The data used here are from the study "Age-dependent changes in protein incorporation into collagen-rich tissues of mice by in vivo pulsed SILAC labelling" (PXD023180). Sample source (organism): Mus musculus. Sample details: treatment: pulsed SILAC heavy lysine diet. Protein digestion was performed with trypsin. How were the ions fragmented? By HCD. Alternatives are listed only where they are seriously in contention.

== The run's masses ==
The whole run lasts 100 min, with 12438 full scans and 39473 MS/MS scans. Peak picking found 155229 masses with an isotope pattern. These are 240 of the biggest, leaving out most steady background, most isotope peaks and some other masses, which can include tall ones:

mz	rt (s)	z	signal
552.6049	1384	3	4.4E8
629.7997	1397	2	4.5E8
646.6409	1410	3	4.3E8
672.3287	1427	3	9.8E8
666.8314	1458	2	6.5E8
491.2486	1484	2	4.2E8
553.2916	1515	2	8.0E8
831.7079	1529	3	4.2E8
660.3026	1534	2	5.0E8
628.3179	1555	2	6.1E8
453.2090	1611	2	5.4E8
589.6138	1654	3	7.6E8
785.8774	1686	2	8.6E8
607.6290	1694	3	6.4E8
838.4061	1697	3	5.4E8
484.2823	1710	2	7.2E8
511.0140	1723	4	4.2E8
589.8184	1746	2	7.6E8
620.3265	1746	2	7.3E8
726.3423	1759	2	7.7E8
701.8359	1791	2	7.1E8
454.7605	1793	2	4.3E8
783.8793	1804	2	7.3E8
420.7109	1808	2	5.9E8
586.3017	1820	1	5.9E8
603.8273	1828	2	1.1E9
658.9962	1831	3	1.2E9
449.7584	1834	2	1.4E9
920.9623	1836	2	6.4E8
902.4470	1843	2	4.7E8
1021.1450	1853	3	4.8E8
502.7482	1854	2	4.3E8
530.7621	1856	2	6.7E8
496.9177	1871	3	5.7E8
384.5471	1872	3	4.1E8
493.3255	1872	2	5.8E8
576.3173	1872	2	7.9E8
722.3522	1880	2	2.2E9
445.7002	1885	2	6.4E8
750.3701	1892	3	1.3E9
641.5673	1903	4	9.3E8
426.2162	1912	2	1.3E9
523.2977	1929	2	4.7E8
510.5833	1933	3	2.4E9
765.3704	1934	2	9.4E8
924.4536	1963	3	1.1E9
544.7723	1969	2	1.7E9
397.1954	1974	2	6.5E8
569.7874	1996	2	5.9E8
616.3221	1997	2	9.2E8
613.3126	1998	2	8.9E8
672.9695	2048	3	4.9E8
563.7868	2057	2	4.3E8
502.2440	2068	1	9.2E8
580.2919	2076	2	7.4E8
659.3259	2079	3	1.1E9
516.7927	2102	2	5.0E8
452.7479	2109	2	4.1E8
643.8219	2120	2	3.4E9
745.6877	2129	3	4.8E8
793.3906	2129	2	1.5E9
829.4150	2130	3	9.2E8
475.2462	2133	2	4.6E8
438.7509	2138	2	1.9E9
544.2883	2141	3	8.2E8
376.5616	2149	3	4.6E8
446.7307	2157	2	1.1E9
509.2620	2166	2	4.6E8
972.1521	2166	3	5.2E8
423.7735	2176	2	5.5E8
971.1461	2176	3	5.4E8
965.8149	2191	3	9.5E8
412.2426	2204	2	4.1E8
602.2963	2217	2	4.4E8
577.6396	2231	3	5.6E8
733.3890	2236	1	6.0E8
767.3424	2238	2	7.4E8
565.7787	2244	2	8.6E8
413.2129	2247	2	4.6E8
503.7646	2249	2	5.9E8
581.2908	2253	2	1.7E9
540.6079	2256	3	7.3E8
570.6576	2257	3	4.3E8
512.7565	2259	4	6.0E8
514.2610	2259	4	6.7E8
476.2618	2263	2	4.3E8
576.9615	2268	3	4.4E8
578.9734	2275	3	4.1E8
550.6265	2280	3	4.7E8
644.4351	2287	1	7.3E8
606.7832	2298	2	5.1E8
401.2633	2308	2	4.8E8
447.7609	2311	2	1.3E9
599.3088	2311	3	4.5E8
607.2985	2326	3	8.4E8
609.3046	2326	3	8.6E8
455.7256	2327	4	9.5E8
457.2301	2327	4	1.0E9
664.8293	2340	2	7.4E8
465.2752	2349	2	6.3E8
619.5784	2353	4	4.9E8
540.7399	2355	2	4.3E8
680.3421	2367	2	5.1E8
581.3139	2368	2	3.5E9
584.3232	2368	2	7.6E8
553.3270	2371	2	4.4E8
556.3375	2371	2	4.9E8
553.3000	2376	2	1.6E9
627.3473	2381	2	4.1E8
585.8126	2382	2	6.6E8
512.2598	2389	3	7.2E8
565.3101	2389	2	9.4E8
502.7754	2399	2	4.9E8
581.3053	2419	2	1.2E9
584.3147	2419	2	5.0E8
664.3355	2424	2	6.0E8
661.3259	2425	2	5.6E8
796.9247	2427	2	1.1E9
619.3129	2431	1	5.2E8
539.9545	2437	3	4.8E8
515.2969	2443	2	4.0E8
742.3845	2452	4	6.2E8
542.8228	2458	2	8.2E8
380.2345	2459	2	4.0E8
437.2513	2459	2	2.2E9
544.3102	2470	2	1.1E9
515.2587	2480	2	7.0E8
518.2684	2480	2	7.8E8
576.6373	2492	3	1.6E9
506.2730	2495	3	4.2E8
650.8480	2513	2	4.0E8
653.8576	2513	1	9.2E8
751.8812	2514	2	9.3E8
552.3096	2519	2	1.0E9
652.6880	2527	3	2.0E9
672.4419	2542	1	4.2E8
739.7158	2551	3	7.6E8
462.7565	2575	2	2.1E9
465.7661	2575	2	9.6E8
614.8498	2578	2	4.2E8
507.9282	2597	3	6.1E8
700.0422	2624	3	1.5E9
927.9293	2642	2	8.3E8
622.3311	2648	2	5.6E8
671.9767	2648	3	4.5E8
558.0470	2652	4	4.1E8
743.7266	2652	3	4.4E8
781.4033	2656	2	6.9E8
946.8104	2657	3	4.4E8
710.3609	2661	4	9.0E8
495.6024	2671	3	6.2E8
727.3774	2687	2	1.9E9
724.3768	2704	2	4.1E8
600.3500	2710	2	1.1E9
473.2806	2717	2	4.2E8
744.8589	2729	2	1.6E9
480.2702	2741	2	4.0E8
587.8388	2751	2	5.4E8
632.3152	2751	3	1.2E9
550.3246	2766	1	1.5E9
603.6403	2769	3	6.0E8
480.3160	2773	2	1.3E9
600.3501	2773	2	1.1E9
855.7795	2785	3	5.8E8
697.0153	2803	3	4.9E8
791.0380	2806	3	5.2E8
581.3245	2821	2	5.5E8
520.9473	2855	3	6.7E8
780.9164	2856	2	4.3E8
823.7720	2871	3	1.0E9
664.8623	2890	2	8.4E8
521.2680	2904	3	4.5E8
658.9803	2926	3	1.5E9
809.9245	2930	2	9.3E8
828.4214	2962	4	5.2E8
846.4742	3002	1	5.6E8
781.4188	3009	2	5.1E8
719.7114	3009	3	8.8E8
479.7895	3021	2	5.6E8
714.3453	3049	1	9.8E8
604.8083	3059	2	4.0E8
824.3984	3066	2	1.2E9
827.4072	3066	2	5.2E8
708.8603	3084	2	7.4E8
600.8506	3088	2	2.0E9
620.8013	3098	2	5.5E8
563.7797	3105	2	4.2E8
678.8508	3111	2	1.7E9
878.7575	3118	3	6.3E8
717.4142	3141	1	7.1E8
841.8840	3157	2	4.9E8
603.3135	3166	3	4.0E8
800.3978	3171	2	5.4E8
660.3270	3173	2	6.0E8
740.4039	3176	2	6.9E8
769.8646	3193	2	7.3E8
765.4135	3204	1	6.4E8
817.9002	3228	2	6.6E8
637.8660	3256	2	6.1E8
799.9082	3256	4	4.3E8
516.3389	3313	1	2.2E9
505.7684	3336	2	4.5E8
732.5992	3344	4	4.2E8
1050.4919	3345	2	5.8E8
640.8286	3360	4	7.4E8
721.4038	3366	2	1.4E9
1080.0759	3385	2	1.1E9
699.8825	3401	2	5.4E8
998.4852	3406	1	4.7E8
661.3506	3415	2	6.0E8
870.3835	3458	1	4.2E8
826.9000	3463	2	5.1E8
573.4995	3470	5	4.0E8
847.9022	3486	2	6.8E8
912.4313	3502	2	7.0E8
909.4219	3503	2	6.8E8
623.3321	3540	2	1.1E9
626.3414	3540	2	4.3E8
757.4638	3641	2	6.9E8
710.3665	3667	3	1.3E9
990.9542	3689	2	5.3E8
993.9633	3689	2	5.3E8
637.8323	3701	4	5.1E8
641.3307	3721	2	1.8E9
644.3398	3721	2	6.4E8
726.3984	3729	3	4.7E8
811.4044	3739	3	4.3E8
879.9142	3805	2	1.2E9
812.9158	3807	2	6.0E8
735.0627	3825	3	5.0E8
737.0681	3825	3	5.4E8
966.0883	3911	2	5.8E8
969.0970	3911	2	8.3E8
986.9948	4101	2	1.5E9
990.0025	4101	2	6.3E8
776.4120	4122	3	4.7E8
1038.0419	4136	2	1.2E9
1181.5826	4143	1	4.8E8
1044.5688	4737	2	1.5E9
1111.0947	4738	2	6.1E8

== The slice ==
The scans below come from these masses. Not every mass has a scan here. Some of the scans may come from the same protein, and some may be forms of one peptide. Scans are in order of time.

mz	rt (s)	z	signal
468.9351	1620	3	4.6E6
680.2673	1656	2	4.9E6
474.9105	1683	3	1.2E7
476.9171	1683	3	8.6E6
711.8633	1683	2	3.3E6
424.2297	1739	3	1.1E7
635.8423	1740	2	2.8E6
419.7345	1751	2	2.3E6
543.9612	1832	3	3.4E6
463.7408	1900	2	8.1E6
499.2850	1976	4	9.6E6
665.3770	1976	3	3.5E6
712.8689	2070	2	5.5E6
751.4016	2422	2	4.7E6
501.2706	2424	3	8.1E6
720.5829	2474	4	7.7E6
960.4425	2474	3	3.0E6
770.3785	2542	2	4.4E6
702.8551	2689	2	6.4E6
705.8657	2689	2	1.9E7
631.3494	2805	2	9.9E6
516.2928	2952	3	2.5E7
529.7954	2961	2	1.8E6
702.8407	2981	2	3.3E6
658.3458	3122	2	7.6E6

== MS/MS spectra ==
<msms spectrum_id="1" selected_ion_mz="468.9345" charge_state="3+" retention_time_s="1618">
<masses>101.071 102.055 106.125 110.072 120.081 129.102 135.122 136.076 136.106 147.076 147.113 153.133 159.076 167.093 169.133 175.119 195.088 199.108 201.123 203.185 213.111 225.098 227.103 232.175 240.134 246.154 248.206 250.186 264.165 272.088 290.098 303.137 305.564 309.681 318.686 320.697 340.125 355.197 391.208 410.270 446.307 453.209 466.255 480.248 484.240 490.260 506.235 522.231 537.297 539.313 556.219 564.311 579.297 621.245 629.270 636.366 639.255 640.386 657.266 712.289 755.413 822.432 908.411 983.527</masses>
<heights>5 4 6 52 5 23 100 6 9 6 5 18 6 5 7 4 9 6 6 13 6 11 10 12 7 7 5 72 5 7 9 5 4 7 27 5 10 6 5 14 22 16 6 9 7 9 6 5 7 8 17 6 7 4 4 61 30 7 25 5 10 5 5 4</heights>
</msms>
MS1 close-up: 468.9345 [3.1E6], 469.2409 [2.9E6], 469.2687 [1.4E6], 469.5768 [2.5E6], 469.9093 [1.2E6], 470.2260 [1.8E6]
Putative peptide: K(+6)ISSDLDGHPVPK(+6)
Assignment confidence: almost certain
Fragment ions:
  110.072 imm(H)
  135.122 y1-H2O
  136.106 y1-NH3
  153.133 y1
  232.175 y2-H2O
  248.206 b2
  250.186 y2
  272.088 SSD-H2O internal
  290.098 SSD internal
  320.697 y6++
  391.208 GHPV internal
  446.307 y4
  480.248 b9++
  537.297 b5
  579.297 y11++
  640.386 y6
  755.413 y7
  822.432 b8
  983.527 y9

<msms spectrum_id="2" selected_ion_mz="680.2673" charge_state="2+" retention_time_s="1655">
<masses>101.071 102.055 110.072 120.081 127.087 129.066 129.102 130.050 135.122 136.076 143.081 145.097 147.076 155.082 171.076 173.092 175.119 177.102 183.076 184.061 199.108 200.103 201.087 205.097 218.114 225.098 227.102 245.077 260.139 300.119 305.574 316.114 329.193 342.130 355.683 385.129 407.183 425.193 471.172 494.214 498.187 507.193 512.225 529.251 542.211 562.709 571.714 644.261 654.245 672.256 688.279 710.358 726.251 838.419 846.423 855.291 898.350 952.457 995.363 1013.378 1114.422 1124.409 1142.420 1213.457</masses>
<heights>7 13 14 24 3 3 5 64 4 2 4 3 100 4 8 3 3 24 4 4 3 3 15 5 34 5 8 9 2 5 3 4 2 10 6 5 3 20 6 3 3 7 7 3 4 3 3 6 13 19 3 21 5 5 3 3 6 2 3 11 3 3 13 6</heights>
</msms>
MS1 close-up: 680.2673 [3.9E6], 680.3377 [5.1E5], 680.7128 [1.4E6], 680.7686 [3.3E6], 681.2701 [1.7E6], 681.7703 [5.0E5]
Putative peptide: TWHSC(cam)PEDEAQ
Assignment confidence: almost certain
Fragment ions:
  101.071 imm(Q)
  102.055 imm(E)
  110.072 imm(H)
  129.066 y1-H2O
  130.050 y1-NH3
  147.076 y1
  199.108 PE-CO internal
  200.103 y2-H2O
  201.087 y2-NH3
  218.114 y2
  225.098 HS internal
  227.102 PE internal
  245.077 ED internal
  260.139 a2
  316.114 DEA internal
  342.130 PED internal
  385.129 HSC(cam) internal
  407.183 b3-H2O
  425.193 b3
  471.172 PEDE internal
  494.214 b4-H2O
  498.187 b8-H2O++
  507.193 b8++
  512.225 b4
  542.211 PEDEA internal
  562.709 b9-H2O++
  571.714 b9++
  644.261 a5
  654.245 b5-H2O
  672.256 b5
  688.279 y6
  898.350 b7
  995.363 b8-H2O
  1013.378 b8
  1114.422 a9
  1124.409 b9-H2O
  1142.420 b9
  1213.457 b10

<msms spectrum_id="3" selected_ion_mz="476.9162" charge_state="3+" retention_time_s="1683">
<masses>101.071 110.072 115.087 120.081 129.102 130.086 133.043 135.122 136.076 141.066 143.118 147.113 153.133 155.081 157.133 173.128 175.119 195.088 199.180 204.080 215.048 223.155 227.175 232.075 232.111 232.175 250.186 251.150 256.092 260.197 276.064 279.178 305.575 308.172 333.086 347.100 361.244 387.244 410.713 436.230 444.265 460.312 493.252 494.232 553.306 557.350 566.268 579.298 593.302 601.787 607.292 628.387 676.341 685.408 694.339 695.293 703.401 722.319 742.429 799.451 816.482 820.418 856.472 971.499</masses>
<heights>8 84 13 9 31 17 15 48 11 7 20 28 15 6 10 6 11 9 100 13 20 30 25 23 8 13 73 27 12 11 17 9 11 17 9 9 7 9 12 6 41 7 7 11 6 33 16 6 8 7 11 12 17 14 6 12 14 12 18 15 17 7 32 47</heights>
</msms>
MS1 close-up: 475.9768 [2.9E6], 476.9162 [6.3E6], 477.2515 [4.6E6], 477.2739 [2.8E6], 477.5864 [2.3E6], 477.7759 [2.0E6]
Putative peptide: IIAC(cam)DGGGGALGHPK(+6)
Assignment confidence: almost certain
Fragment ions:
  110.072 imm(H)
  133.043 imm(C(cam))
  135.122 y1-H2O
  153.133 y1
  195.088 GH internal
  199.180 a2
  204.080 AC(cam)-CO internal
  227.175 b2
  232.075 AC(cam) internal
  232.175 y2-H2O
  250.186 y2
  276.064 C(cam)D internal
  279.178 y5++
  308.172 LGH internal
  333.086 C(cam)DG internal
  347.100 AC(cam)D internal
  387.244 y3
  444.265 y4
  557.350 y5
  566.268 y12++
  601.787 y13++
  628.387 y6
  685.408 y7
  742.429 y8
  799.451 y9
  856.472 y10
  971.499 y11

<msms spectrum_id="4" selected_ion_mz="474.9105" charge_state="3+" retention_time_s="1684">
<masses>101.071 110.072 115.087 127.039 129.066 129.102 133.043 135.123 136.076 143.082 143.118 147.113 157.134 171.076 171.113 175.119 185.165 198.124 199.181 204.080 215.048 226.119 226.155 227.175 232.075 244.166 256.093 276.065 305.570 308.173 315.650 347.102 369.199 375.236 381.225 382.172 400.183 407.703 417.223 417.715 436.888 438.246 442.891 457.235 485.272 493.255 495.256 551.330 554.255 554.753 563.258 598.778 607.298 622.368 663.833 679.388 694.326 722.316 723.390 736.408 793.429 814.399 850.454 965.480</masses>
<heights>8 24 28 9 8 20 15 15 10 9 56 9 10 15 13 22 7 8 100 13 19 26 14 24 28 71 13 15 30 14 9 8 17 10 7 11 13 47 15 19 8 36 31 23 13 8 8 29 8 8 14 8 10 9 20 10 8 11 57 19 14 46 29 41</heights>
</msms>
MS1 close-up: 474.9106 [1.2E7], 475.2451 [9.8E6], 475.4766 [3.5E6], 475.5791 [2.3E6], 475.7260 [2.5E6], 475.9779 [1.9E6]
Compared with scan 3, the neutral mass is about 6.02 Da lighter. The peaks in common include that scan's b2. Moved by the same mass: scan 3's y1 to 147.113, y2 to 244.166, y3 to 381.225, y4 to 438.246, y5 to 551.330.
Putative peptide: IIAC(cam)DGGGGALGHPK
Assignment confidence: almost certain
Fragment ions:
  110.072 imm(H)
  129.102 y1-H2O
  133.043 imm(C(cam))
  147.113 y1
  199.181 a2
  226.155 y2-H2O
  227.175 b2
  244.166 y2
  308.173 LGH internal
  347.102 AC(cam)D internal
  381.225 y3
  438.246 y4
  551.330 y5
  554.255 y12-H2O++
  554.753 y12-H2O++ isotope
  563.258 y12++
  598.778 y13++
  622.368 y6
  679.388 y7
  736.408 y8
  793.429 y9
  850.454 y10
  965.480 y11

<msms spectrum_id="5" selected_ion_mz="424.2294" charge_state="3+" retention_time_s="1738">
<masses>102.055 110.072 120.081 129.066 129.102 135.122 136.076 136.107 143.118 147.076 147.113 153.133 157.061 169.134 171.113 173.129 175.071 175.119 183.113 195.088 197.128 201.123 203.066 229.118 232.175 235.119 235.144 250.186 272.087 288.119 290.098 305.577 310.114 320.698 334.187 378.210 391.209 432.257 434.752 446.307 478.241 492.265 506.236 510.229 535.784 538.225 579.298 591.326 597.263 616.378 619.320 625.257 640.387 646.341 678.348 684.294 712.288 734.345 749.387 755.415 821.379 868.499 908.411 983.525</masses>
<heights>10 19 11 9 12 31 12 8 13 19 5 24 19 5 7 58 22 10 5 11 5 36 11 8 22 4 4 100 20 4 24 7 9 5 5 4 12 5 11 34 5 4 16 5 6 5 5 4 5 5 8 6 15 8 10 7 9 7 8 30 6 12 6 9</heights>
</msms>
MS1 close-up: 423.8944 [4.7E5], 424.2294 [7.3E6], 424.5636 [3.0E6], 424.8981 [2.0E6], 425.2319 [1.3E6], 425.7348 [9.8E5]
Against scan 1, the neutral mass is about 134.12 Da lighter. The peaks in common include that scan's y1, y2, y4, y6, y6++, y7, y9 and y11++.
Putative peptide: ISSDLDGHPVPK(+6)
Assignment confidence: almost certain
Fragment ions:
  110.072 imm(H)
  135.122 y1-H2O
  136.107 y1-NH3
  147.076 SS-CO internal
  153.133 y1
  157.061 SS-H2O internal
  169.134 PV-CO internal
  173.129 a2
  175.071 SS internal
  183.113 b2-H2O
  195.088 GH internal
  197.128 PV internal
  201.123 b2
  203.066 SD internal
  229.118 DL internal
  232.175 y2-H2O
  235.119 HP internal
  250.186 y2
  272.087 SSD-H2O internal
  290.098 SSD internal
  310.114 DGH internal
  320.698 y6++
  334.187 HPV internal
  378.210 y7++
  391.209 GHPV internal
  434.752 y8++
  446.307 y4
  492.265 y9++
  535.784 y10++
  579.298 y11++
  640.387 y6
  755.415 y7
  868.499 y8
  983.525 y9

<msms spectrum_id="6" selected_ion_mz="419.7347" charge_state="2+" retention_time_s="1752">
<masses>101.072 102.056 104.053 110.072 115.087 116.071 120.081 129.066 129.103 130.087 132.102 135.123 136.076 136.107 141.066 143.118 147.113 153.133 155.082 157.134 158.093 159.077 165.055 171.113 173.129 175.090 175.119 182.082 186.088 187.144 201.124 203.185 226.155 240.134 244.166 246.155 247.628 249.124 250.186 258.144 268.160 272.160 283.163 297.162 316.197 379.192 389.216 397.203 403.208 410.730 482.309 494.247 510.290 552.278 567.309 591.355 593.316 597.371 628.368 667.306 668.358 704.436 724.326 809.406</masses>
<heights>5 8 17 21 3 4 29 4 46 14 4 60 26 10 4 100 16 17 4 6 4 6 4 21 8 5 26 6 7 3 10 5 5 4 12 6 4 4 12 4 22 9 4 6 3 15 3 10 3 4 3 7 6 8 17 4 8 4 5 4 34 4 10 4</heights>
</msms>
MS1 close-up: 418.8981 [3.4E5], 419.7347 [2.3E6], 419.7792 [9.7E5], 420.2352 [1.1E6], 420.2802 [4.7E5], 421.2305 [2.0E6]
Putative peptide: GITGIEDK(+6)
Assignment confidence: almost certain
Fragment ions:
  102.056 imm(E)
  135.123 y1-H2O
  136.107 y1-NH3
  143.118 a2
  153.133 y1
  171.113 b2
  244.166 a3
  268.160 y2
  272.160 b3
  379.192 y3-H2O
  397.203 y3
  410.730 prec-H2O++
  510.290 y4
  567.309 y5
  668.358 y6

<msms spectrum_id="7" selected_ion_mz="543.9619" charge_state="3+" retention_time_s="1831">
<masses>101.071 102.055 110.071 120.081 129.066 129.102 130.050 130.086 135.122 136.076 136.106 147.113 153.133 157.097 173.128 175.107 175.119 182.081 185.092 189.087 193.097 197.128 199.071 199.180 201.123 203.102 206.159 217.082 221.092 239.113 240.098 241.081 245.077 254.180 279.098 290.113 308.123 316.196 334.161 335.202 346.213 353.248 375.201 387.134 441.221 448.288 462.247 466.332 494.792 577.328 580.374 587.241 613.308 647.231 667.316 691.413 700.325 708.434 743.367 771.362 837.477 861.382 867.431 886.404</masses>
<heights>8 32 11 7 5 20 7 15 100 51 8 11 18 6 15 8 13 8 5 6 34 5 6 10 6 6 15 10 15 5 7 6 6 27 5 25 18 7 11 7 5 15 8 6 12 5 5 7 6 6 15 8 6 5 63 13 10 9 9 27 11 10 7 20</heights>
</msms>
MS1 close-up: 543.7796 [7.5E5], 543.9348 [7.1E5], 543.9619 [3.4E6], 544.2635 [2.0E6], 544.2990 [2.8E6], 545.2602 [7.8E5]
Putative peptide: AK(+6)EIESEEQNLVTK(+6)
Assignment confidence: almost certain
Fragment ions:
  101.071 imm(Q)
  102.055 imm(E)
  135.122 y1-H2O
  136.106 y1-NH3
  153.133 y1
  206.159 b2
  254.180 y2
  335.202 b3
  353.248 y3
  448.288 b4
  466.332 y4
  577.328 b5
  580.374 y5
  691.413 y6-NH3
  708.434 y6
  837.477 y7

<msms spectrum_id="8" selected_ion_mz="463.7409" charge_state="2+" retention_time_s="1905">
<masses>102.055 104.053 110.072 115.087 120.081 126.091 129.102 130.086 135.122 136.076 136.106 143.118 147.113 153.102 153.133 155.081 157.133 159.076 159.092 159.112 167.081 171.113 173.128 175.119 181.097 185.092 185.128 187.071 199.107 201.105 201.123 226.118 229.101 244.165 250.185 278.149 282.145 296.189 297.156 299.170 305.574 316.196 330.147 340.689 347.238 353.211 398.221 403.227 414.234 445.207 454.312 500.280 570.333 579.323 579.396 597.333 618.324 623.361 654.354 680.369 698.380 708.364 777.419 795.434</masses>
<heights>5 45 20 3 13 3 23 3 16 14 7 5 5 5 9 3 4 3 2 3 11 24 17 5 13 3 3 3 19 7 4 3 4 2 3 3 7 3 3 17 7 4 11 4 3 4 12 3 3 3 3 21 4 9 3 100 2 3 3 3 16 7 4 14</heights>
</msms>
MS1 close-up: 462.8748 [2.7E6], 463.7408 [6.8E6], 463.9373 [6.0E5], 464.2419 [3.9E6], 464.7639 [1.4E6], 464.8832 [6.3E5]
Putative peptide: MPTPPSYK(+6)
Assignment confidence: almost certain
Fragment ions:
  104.053 imm(M)
  135.122 y1-H2O
  136.076 imm(Y)
  136.106 y1-NH3
  153.133 y1
  167.081 PS-H2O internal
  171.113 PT-CO internal
  181.097 PT-H2O internal
  185.092 PS internal
  199.107 PT internal
  201.105 a2
  229.101 b2
  282.145 PPS internal
  299.170 y5++
  316.196 y2
  330.147 b3
  340.689 y6-H2O++
  398.221 y7++
  403.227 y3
  445.207 PPSY internal
  500.280 y4
  579.323 y5-H2O
  597.333 y5
  680.369 y6-H2O
  698.380 y6
  777.419 y7-H2O
  795.434 y7

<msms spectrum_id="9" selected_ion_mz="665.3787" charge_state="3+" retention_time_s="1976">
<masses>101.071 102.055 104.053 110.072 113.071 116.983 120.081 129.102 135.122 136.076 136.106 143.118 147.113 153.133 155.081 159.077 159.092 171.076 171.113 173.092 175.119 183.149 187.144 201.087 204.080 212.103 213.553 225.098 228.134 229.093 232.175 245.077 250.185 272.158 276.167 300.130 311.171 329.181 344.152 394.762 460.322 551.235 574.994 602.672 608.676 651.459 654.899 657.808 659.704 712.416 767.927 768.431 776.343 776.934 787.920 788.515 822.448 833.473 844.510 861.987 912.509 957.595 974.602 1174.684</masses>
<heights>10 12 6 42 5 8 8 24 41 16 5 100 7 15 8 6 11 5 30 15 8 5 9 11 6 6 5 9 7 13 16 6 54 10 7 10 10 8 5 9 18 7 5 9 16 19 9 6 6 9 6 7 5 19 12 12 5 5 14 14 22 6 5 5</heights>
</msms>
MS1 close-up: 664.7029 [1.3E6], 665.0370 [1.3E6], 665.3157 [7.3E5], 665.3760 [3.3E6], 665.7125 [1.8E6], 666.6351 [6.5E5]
Compared with scan 6, the neutral mass is about 1155.66 Da heavier. Recurring here: scan 6's b2, b3 and y1.
Putative peptide: GITGIEDK(+6)EAWHGK(+6)PLPK(+6)
Assignment confidence: almost certain
Fragment ions:
  102.055 imm(E)
  110.072 imm(H)
  135.122 y1-H2O
  136.106 y1-NH3
  143.118 a2
  153.133 y1
  159.077 TG internal
  159.092 imm(W)
  171.113 b2
  173.092 EA-CO internal
  201.087 EA internal
  232.175 y2-H2O
  245.077 ED internal
  250.185 y2
  272.158 b3
  311.171 b4-H2O
  329.181 b4
  394.762 y7++
  460.322 y4
  574.994 y15+++
  608.676 y16+++
  651.459 y6
  654.899 y11++
  659.704 prec-NH3+++
  712.416 y12++
  767.927 y13-H2O++
  768.431 y13-H2O++ isotope
  776.934 y13++
  788.515 y7
  833.473 y14++
  861.987 y15++
  912.509 y16++
  974.602 y8
  1174.684 y10

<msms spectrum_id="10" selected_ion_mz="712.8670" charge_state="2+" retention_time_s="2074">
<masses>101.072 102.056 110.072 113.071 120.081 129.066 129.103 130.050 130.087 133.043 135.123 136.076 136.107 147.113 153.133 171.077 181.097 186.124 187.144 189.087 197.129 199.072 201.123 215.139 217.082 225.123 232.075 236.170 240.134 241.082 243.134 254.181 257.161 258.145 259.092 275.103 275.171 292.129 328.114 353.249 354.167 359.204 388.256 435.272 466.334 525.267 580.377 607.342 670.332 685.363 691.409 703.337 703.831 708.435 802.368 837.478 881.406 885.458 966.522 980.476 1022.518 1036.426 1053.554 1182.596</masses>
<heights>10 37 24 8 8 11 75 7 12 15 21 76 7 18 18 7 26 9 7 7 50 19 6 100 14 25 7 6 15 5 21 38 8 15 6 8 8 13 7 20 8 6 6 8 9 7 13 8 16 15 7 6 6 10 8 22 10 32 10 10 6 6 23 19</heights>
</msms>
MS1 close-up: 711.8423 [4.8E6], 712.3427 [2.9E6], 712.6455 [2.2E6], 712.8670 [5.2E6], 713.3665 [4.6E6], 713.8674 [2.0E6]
Relative to scan 7, this peptide measures about 205.14 Da lighter. The peaks in common include scan 7's y1, y2, y3, y4, y5, y6 and y7.
Putative peptide: EIESEEQNLVTK(+6)
Assignment confidence: almost certain
Fragment ions:
  101.072 imm(Q)
  102.056 a1
  135.123 y1-H2O
  136.107 y1-NH3
  153.133 y1
  215.139 a2
  225.123 b2-H2O
  236.170 y2-H2O
  243.134 b2
  254.181 y2
  353.249 y3
  354.167 b3-H2O
  466.334 y4
  580.377 y5
  691.409 y6-NH3
  708.435 y6
  837.478 y7
  966.522 y8
  1053.554 y9
  1182.596 y10

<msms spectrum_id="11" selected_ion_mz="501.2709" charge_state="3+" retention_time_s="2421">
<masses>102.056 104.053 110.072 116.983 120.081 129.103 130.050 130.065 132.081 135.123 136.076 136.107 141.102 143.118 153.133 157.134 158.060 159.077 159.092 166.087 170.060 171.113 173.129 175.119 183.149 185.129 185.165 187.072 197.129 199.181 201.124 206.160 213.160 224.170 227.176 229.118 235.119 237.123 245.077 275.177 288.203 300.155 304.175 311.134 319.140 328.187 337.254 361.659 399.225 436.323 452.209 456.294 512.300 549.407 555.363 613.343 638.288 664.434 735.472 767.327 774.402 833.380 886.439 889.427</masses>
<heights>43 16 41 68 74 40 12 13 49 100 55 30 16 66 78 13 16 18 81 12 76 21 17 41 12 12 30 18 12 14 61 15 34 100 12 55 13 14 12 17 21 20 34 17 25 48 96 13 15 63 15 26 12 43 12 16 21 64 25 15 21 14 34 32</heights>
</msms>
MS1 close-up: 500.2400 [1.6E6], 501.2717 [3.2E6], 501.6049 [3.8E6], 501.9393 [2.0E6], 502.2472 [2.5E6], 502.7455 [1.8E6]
Putative peptide: WK(+6)DSDEADLVLAK(+6)
Assignment confidence: almost certain
Fragment ions:
  102.056 imm(E)
  135.123 y1-H2O
  136.107 y1-NH3
  153.133 y1
  159.092 imm(W)
  206.160 y2-H2O
  224.170 y2
  300.155 ADL internal
  304.175 b2-NH3
  311.134 b5-NH3++
  328.187 DLV internal
  337.254 y3
  399.225 ADLV internal
  436.323 y4
  452.209 K(+6)DSD internal
  549.407 y5
  638.288 b5
  664.434 y6
  735.472 y7
  767.327 b6

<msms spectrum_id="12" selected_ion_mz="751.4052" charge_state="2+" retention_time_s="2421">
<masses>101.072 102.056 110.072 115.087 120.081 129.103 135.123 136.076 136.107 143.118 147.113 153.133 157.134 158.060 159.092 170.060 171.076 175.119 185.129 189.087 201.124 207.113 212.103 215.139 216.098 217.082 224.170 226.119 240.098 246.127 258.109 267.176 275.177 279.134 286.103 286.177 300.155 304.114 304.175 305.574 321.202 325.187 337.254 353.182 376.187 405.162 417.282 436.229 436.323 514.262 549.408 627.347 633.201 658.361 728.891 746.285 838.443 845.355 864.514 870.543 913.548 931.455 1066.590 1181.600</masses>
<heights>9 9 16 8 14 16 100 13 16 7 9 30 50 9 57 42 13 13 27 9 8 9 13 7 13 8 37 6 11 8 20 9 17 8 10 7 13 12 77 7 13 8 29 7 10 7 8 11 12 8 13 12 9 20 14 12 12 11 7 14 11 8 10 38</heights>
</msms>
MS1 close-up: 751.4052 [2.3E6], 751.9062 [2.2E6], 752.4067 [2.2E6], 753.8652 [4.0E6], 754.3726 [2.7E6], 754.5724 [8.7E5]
Same neutral mass as scan 11, at another charge and at about the same time. The peaks in common include scan 11's y1, y2, y3, y4 and y5.
Putative peptide: WK(+6)DSDEADLVLAK(+6)
Assignment confidence: almost certain
Fragment ions:
  102.056 imm(E)
  135.123 y1-H2O
  136.107 y1-NH3
  153.133 y1
  159.092 imm(W)
  224.170 y2
  300.155 ADL internal
  304.175 b2-NH3
  321.202 b2
  337.254 y3
  436.229 b3
  436.323 y4
  549.408 y5
  658.361 y12++
  864.514 y8
  1181.600 y11

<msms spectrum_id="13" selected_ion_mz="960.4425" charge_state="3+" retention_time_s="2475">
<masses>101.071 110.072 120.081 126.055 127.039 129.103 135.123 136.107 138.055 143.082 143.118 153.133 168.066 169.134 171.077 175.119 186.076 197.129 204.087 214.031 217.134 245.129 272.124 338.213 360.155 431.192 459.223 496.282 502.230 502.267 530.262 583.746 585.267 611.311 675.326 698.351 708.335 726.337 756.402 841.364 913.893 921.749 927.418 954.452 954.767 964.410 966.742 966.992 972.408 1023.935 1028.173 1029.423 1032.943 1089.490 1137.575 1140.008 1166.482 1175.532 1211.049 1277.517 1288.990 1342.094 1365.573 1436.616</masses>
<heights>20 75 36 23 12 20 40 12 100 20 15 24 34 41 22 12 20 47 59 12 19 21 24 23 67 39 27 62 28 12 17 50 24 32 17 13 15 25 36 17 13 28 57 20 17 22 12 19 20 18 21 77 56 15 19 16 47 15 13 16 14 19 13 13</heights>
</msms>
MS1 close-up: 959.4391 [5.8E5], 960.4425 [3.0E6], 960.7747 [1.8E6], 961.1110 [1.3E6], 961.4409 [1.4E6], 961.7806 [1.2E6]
Putative peptide: VPFDAATLHTSTAMAAQHGMDDDGTGQK(+6)
Assignment confidence: almost certain
Fragment ions:
  101.071 imm(Q)
  110.072 imm(H)
  120.081 imm(F)
  135.123 y1-H2O
  136.107 y1-NH3
  143.082 AA internal
  153.133 y1
  169.134 a2
  197.129 b2
  217.134 PF-CO internal
  245.129 PF internal
  338.213 y3
  360.155 PFD internal
  431.192 PFDA internal
  459.223 b4
  496.282 y5
  502.230 PFDAA internal
  502.267 a5
  530.262 b5
  583.746 y11++
  611.311 y6
  726.337 y7
  841.364 y8
  913.893 y18++
  927.418 y27+++
  954.452 b19++
  954.767 prec-NH3+++
  964.410 y19++
  972.408 y9
  1023.935 y20-H2O++
  1029.423 y10
  1032.943 y20++
  1089.490 y21++
  1140.008 y22++
  1166.482 y11
  1175.532 y23++
  1211.049 y24++
  1277.517 y12-NH3
  1342.094 y26++
  1365.573 y13
  1436.616 y14

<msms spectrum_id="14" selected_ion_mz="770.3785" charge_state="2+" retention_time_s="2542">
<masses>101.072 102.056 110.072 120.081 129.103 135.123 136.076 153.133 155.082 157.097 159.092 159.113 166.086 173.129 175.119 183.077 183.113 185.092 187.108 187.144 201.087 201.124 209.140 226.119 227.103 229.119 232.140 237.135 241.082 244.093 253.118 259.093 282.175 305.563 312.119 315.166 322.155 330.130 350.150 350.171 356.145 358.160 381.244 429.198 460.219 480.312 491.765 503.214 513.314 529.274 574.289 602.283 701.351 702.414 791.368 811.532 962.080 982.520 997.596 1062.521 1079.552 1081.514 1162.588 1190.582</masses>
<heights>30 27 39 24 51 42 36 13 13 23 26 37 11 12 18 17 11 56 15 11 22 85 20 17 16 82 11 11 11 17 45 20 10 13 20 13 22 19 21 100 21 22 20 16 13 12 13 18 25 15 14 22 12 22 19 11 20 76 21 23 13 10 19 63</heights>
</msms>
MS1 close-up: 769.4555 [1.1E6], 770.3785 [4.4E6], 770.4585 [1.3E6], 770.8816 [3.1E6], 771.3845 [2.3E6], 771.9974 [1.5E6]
Putative peptide: VEEAEPEEFVVEK(+6)
Assignment confidence: almost certain
Fragment ions:
  102.056 imm(E)
  120.081 imm(F)
  135.123 y1-H2O
  153.133 y1
  201.124 a2
  229.119 b2
  282.175 y2
  312.119 EEA-H2O internal
  330.130 EEA internal
  356.145 EPE internal
  358.160 b3
  381.244 y3
  429.198 b4
  480.312 y4
  491.765 y8++
  503.214 PEEF internal
  602.283 PEEFV internal
  701.351 PEEFVV internal
  982.520 y8

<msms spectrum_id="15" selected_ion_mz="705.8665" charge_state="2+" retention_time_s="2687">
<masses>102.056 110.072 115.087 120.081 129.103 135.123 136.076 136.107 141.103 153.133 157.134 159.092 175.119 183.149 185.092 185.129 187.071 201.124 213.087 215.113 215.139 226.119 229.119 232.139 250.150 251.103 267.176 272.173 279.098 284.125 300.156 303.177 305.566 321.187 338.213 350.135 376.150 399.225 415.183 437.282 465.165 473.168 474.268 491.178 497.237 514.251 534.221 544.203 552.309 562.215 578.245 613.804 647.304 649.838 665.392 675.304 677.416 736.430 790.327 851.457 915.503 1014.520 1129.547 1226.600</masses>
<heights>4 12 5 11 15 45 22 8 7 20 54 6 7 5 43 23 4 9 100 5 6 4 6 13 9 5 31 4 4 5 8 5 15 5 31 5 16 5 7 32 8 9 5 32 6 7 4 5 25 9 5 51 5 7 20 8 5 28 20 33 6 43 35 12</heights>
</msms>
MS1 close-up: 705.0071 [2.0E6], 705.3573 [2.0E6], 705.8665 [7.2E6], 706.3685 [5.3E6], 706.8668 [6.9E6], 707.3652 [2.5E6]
Putative peptide: LAPDYDALDVANK(+6)
Assignment confidence: almost certain
Fragment ions:
  135.123 y1-H2O
  136.076 imm(Y)
  136.107 y1-NH3
  153.133 y1
  157.134 a2
  185.092 PD-CO internal
  185.129 b2
  187.071 DA internal
  201.124 LD-CO internal
  213.087 PD internal
  229.119 LD internal
  250.150 y2-NH3
  251.103 DY-CO internal
  267.176 y2
  279.098 DY internal
  284.125 APD internal
  300.156 DAL internal
  321.187 y3-NH3
  338.213 y3
  350.135 YDA internal
  376.150 PDY internal
  399.225 ALDV internal
  415.183 DALD internal
  437.282 y4
  465.165 DYDA internal
  491.178 PDYD internal
  552.309 y5
  562.215 PDYDA internal
  613.804 y11++
  647.304 a6
  665.392 y6
  675.304 b6
  736.430 y7
  851.457 y8
  1014.520 y9
  1129.547 y10
  1226.600 y11

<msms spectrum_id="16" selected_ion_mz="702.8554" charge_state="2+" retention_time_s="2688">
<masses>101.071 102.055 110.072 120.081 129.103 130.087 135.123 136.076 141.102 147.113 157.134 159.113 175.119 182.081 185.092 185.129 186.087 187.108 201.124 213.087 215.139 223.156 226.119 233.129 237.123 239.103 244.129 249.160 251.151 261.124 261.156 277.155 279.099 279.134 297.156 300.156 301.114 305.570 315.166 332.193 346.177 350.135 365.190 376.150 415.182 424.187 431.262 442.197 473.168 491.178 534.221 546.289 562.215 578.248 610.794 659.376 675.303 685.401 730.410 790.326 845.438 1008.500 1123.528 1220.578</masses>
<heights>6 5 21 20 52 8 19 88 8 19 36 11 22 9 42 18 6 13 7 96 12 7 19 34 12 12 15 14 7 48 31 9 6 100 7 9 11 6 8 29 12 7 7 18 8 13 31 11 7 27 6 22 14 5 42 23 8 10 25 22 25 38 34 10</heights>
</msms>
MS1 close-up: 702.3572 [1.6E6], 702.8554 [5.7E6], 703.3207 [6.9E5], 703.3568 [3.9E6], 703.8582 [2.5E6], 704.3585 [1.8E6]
Compared with scan 15, this peptide measures about 6.02 Da lighter. Recurring here: scan 15's b2 and b6. Moved by the same mass: scan 15's y1 to 147.113, y2 to 261.156, y3 to 332.193, y4 to 431.262, y5 to 546.289.
Putative peptide: LAPDYDALDVANK
Assignment confidence: almost certain
Fragment ions:
  129.103 y1-H2O
  130.087 y1-NH3
  136.076 imm(Y)
  147.113 y1
  157.134 a2
  185.129 b2
  244.129 y2-NH3
  261.156 y2
  300.156 DAL internal
  315.166 y3-NH3
  332.193 y3
  350.135 YDA internal
  376.150 PDY internal
  415.182 DALD internal
  431.262 y4
  491.178 PDYD internal
  546.289 y5
  562.215 PDYDA internal
  610.794 y11++
  659.376 y6
  675.303 b6
  730.410 y7
  845.438 y8
  1008.500 y9
  1123.528 y10
  1220.578 y11

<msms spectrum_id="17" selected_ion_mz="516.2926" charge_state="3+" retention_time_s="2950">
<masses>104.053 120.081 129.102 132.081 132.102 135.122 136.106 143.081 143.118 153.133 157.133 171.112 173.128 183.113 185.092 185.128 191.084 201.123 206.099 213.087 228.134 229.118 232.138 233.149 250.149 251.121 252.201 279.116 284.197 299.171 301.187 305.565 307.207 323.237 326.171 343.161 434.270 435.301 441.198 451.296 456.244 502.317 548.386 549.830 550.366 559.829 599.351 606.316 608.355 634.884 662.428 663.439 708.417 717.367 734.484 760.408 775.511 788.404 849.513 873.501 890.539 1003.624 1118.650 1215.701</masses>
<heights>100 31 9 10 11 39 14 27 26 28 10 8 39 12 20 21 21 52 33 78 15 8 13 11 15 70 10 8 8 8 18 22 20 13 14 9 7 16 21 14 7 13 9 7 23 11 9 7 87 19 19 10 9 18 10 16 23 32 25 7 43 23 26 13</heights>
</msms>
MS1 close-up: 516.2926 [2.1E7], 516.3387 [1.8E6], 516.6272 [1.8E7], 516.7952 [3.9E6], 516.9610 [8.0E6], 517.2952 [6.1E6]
Putative peptide: MFGIDK(+6)DAIVQAVK(+6)
Assignment confidence: almost certain
Fragment ions:
  104.053 imm(M)
  120.081 imm(F)
  135.122 y1-H2O
  136.106 y1-NH3
  153.133 y1
  251.121 a2
  252.201 y2
  279.116 b2
  284.197 AIV internal
  299.171 VQA internal
  323.237 y3
  434.270 y4-NH3
  451.296 y4
  549.830 y10++
  550.366 y5
  634.884 y12++
  708.417 y13++
  734.484 y7
  849.513 y8

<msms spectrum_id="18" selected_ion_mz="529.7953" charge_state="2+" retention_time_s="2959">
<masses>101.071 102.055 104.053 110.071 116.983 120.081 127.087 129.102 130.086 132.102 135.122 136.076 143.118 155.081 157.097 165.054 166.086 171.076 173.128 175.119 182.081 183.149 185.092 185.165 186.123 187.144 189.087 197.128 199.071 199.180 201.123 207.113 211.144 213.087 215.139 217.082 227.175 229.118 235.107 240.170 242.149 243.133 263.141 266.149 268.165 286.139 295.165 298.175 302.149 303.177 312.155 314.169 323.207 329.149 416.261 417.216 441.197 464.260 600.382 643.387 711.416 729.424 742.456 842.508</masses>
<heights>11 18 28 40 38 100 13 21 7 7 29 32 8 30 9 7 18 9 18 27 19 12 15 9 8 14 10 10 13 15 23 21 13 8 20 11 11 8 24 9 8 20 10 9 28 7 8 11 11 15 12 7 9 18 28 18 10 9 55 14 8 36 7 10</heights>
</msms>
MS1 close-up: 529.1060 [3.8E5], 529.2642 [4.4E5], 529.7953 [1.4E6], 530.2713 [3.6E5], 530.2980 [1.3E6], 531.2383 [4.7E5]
Putative peptide: ESLEALLQR
Assignment confidence: highly likely
Fragment ions:
  101.071 imm(Q)
  102.055 a1
  175.119 y1
  189.087 a2
  199.071 b2-H2O
  217.082 b2
  303.177 y2
  312.155 b3-H2O
  314.169 LEA internal
  416.261 y3
  441.197 b4-H2O
  600.382 y5
  711.416 y6-H2O
  729.424 y6
  842.508 y7

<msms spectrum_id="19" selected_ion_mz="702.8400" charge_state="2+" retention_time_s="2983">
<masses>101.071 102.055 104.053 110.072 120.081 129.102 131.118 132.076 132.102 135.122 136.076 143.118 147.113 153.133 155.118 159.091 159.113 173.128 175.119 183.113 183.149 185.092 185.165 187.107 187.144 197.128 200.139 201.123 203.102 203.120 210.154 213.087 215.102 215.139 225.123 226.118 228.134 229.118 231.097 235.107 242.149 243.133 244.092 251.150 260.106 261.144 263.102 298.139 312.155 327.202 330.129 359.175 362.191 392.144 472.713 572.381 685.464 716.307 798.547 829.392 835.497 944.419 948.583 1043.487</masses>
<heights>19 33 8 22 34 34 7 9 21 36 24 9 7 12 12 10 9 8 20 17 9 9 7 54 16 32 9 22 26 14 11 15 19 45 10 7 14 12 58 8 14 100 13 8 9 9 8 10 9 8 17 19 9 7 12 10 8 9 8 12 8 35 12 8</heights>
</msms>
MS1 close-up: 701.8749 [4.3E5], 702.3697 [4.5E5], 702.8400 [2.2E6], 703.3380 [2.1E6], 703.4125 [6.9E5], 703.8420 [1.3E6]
Putative peptide: LEDKDDLDVTEL
Assignment confidence: almost certain
Fragment ions:
  102.055 imm(E)
  132.102 y1
  215.139 a2
  225.123 b2-H2O
  243.133 b2
  261.144 y2
  362.191 y3
  472.713 b8++
  716.307 b6
  829.392 b7
  944.419 b8
  1043.487 b9

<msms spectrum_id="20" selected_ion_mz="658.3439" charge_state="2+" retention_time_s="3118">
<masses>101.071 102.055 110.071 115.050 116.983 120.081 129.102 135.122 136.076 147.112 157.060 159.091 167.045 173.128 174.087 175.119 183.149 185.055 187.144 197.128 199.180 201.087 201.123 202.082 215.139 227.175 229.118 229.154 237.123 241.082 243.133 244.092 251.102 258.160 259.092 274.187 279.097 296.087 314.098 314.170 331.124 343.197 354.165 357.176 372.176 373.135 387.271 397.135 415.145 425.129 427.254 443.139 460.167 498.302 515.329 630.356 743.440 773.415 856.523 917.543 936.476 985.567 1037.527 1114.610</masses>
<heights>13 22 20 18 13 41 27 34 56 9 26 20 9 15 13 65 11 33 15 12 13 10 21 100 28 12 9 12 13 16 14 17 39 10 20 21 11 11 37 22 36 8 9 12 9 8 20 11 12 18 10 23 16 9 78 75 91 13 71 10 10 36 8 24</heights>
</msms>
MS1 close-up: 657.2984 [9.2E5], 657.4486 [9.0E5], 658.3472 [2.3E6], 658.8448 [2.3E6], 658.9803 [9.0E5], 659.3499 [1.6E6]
Putative peptide: SNEELLDQLVR
Assignment confidence: almost certain
Fragment ions:
  101.071 imm(Q)
  102.055 imm(E)
  174.087 a2
  175.119 y1
  185.055 b2-NH3
  199.180 LL-CO internal
  201.123 LD-CO internal
  202.082 b2
  215.139 EL-CO internal
  227.175 LL internal
  229.118 LD internal
  241.082 EE-H2O internal
  243.133 EL internal
  244.092 NE internal
  259.092 EE internal
  274.187 y2
  314.098 b3-NH3
  331.124 b3
  354.165 EEL-H2O internal
  357.176 LDQ internal
  372.176 EEL internal
  373.135 NEE internal
  387.271 y3
  443.139 b4-NH3
  460.167 b4
  498.302 y4-NH3
  515.329 y4
  630.356 y5
  743.440 y6
  856.523 y7
  985.567 y8
  1114.610 y9

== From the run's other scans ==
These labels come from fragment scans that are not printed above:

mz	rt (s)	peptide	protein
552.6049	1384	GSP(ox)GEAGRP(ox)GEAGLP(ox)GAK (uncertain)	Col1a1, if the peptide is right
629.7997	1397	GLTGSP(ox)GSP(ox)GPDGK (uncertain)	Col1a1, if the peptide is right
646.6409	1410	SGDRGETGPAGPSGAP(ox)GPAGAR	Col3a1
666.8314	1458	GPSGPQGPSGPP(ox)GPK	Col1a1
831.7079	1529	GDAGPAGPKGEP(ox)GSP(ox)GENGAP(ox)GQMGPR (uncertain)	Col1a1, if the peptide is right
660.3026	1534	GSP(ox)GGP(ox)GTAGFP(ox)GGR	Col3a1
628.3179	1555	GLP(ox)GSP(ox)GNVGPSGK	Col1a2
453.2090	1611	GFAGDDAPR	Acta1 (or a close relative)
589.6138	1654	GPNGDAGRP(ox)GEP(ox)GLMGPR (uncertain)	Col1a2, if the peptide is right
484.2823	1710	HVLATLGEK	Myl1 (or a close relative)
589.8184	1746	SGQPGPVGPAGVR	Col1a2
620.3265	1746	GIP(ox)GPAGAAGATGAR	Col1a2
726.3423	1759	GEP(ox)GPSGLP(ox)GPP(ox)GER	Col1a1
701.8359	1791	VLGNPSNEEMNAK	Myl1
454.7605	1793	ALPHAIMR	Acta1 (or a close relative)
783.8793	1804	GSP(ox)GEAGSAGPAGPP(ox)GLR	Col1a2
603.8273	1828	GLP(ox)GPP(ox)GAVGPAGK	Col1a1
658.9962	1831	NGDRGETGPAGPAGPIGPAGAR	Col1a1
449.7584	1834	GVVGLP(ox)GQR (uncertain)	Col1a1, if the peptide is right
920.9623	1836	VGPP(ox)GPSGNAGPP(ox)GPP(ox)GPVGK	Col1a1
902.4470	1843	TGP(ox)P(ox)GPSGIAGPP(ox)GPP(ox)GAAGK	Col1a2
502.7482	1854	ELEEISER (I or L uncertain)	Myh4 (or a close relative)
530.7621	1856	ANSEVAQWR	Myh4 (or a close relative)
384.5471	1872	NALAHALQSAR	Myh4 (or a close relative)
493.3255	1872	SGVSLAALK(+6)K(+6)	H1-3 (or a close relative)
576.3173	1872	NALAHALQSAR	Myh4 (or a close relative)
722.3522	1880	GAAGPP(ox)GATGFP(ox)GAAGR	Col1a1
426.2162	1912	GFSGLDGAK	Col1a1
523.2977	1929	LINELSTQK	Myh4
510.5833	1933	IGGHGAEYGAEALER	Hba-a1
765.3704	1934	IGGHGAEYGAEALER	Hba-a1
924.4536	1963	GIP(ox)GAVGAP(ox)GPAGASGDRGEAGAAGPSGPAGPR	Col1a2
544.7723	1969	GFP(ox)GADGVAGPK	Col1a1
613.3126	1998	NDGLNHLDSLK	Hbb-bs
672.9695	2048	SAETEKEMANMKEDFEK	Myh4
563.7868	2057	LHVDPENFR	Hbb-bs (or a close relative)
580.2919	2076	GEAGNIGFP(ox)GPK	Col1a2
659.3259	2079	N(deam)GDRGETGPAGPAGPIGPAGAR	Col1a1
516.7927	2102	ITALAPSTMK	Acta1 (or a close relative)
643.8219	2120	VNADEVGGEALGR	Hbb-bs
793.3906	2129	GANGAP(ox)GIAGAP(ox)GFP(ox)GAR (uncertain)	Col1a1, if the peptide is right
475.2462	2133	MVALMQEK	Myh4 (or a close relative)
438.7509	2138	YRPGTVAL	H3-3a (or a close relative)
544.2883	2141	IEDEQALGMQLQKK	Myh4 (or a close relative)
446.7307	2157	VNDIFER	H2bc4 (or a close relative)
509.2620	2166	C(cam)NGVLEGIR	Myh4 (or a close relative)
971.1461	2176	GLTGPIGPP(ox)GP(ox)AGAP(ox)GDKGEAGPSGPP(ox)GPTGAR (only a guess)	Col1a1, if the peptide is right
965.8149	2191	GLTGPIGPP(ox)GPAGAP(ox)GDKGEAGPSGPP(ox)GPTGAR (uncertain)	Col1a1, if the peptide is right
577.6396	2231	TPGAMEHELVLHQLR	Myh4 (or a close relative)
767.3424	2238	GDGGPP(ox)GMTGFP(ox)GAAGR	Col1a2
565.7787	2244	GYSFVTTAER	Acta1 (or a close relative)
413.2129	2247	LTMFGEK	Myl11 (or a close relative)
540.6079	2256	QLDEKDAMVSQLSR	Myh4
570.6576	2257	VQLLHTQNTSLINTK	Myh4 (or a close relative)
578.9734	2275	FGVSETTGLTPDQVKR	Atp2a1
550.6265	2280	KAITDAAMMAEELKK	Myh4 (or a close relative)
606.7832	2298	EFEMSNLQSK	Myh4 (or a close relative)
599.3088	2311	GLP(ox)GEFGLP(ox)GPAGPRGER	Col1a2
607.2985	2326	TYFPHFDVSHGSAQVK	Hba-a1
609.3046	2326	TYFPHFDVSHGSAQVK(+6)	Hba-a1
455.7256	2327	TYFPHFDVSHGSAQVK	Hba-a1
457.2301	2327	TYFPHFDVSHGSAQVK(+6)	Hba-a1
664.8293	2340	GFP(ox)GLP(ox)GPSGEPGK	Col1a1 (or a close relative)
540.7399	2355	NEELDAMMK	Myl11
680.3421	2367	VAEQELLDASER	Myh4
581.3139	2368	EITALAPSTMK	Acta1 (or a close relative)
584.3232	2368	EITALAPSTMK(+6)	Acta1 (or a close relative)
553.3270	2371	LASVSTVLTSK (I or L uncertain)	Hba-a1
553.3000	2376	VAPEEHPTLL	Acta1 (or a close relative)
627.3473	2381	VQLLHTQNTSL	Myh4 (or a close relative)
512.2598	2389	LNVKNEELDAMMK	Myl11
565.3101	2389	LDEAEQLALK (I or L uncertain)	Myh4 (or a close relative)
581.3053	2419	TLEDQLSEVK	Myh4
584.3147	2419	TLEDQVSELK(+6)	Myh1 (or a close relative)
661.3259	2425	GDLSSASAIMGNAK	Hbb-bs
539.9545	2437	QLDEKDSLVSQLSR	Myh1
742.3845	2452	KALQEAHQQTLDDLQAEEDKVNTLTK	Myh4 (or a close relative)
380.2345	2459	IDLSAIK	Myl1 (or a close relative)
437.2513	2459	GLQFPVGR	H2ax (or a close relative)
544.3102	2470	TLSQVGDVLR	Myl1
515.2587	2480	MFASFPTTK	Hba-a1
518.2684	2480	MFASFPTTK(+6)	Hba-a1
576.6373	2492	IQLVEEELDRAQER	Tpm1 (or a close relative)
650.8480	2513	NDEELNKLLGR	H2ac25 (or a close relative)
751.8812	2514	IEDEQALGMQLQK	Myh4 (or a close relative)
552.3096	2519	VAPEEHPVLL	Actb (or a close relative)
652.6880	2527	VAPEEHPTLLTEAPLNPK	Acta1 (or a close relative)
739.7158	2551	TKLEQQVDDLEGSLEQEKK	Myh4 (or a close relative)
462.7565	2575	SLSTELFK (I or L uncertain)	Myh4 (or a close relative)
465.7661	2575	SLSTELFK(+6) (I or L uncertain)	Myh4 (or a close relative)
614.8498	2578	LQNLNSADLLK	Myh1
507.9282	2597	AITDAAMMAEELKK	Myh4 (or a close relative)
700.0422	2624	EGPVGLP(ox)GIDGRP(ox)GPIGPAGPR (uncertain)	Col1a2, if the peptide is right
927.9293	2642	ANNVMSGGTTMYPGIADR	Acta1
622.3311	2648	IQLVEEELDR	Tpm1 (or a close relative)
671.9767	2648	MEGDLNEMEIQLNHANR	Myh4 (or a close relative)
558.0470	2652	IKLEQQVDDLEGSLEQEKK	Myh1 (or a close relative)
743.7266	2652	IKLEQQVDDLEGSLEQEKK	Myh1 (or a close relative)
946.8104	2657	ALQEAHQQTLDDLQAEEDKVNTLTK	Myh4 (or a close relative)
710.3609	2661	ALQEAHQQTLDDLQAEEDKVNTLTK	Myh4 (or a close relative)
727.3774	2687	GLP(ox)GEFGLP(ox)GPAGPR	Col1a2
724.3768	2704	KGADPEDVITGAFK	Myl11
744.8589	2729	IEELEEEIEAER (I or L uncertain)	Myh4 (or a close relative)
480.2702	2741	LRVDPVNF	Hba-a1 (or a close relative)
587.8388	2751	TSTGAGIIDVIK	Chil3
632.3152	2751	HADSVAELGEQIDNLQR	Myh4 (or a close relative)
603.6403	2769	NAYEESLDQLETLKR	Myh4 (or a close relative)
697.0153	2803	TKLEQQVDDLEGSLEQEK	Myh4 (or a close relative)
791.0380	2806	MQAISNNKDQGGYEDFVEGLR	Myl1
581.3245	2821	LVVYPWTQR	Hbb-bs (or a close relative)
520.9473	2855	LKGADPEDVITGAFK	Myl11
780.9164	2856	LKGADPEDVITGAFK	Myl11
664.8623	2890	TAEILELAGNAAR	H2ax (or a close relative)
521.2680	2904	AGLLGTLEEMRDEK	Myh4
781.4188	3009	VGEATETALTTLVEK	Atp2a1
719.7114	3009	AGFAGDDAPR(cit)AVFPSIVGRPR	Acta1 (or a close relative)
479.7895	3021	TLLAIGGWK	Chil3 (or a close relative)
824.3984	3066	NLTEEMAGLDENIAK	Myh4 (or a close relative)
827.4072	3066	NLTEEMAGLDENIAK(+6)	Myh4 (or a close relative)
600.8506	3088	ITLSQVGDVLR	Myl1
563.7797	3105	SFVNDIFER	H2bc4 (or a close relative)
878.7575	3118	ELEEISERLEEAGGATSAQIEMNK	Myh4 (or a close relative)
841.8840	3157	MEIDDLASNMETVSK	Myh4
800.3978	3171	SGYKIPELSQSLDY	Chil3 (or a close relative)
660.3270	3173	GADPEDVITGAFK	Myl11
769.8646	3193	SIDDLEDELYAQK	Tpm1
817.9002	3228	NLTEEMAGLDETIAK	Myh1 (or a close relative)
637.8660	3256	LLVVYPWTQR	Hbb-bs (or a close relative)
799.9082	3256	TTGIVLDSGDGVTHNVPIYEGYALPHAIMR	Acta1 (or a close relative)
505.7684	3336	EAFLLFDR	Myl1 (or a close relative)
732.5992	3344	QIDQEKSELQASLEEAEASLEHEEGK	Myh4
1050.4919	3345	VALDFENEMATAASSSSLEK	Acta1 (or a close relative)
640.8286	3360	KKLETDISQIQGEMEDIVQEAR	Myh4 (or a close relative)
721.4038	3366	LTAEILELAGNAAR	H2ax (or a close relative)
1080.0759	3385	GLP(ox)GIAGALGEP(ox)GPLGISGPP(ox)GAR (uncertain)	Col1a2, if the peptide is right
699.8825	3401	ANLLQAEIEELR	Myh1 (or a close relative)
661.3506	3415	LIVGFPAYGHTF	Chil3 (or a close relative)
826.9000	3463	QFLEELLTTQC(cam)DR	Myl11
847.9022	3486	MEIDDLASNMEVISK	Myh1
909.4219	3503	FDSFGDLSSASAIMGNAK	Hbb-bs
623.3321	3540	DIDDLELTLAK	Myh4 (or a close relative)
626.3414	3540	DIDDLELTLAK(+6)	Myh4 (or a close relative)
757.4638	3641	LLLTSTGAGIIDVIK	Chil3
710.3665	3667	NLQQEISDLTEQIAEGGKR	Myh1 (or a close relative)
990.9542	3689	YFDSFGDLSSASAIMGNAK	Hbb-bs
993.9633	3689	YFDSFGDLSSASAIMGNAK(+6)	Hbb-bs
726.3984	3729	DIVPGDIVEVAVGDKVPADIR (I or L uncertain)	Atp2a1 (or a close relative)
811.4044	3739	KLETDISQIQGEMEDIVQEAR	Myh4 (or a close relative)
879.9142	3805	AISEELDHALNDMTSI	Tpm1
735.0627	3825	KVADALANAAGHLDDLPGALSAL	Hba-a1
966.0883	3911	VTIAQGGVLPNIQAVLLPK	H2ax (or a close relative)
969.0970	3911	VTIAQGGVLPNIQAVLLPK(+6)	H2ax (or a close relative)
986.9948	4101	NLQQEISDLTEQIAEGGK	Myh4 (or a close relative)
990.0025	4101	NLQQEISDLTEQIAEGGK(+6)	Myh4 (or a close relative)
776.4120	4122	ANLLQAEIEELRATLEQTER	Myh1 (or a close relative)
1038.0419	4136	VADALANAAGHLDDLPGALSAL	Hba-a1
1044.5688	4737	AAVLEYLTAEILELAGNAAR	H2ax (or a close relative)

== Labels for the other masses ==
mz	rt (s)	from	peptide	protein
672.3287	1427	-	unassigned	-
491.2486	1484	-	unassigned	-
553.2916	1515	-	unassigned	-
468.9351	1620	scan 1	K(+6)ISSDLDGHPVPK(+6)	Tkt
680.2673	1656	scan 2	TWHSC(cam)PEDEAQ	Cbx3
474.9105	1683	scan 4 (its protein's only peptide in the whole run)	IIAC(cam)DGGGGALGHPK	Ndufs6 (rests on one peptide)
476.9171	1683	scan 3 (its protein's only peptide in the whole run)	IIAC(cam)DGGGGALGHPK(+6)	Ndufs6 (rests on one peptide)
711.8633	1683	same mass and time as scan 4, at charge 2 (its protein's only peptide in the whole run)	IIAC(cam)DGGGGALGHPK	Ndufs6 (rests on one peptide)
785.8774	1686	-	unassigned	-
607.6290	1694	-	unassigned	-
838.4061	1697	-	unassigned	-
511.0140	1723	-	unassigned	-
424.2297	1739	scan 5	ISSDLDGHPVPK(+6)	Tkt
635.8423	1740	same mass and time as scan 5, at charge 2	ISSDLDGHPVPK(+6)	Tkt
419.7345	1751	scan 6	GITGIEDK(+6)	Tkt
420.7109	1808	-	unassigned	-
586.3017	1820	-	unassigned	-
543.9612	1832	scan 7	AK(+6)EIESEEQNLVTK(+6)	Lbr
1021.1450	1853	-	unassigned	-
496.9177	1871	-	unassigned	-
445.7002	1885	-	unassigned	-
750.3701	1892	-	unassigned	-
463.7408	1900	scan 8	MPTPPSYK(+6)	Tkt
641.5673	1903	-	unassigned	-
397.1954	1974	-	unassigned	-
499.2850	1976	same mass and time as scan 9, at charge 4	GITGIEDK(+6)EAWHGK(+6)PLPK(+6)	Tkt
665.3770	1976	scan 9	GITGIEDK(+6)EAWHGK(+6)PLPK(+6)	Tkt
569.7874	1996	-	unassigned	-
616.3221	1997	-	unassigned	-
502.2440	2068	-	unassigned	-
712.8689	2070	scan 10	EIESEEQNLVTK(+6)	Lbr
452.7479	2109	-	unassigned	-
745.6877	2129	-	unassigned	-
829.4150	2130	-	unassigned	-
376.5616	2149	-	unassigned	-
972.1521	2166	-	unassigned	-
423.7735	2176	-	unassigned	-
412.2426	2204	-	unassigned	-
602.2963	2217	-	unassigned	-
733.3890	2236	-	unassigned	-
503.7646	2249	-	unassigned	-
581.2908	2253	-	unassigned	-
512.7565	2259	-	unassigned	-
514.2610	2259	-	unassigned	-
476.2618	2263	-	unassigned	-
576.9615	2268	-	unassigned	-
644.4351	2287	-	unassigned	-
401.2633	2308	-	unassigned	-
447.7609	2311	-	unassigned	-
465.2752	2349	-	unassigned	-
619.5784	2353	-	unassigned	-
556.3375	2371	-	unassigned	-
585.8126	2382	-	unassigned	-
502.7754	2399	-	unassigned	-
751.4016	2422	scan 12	WK(+6)DSDEADLVLAK(+6)	Cbx3
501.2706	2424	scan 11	WK(+6)DSDEADLVLAK(+6)	Cbx3
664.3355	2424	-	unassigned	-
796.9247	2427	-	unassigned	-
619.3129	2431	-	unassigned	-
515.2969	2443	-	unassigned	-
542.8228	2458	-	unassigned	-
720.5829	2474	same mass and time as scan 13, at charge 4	VPFDAATLHTSTAMAAQHGMDDDGTGQK(+6)	Gsn
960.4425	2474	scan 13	VPFDAATLHTSTAMAAQHGMDDDGTGQK(+6)	Gsn
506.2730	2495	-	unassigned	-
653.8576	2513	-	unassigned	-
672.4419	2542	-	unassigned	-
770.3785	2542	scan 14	VEEAEPEEFVVEK(+6)	Cbx3
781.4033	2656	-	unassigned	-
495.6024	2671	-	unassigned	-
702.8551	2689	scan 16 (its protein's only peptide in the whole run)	LAPDYDALDVANK	Rpl23a (rests on one peptide)
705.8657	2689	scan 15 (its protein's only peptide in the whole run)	LAPDYDALDVANK(+6)	Rpl23a (rests on one peptide)
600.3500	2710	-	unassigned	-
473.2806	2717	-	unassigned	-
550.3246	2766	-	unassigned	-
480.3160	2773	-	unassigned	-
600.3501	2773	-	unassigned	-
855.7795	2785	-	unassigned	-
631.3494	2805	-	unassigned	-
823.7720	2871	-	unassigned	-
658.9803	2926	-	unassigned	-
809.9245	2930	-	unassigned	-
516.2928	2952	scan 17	MFGIDK(+6)DAIVQAVK(+6)	Tkt
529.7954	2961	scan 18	ESLEALLQR	Prpf6
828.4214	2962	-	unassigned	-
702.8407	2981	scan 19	LEDKDDLDVTEL	Tmpo
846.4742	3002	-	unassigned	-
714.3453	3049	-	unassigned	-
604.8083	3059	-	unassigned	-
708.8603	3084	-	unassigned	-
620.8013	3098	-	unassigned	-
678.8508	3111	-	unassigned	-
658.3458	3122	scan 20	SNEELLDQLVR	Tmpo
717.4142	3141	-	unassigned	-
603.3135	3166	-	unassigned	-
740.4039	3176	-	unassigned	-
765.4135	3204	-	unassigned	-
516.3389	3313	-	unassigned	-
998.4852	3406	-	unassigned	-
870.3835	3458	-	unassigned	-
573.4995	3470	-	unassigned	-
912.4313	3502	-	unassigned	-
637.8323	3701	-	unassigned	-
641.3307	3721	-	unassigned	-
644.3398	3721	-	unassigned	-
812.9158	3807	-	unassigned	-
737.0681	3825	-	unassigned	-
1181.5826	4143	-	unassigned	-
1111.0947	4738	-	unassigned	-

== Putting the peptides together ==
- Scans 1, 5, 6, 8, 9 and 17: 6 peptides of Transketolase (Tkt, P40142). These scans cover residues 102-114, 247-264, 303-310 and 604-617 of its 623 residues.
- Scans 2, 11, 12 and 14: 3 peptides of Chromobox protein homolog 3 (Cbx3, P23198). These scans cover residues 22-34, 142-154 and 173-183 of its 183 residues.
- Scans 7 and 10: 2 peptides of Delta(14)-sterol reductase LBR (Lbr, Q3U9G9). These scans cover residues 187-200 of its 626 residues.
- Scans 19 and 20: 2 peptides of Lamina-associated polypeptide 2, isoforms alpha/zeta (Tmpo, Q61033). These scans cover residues 103-125 of its 693 residues.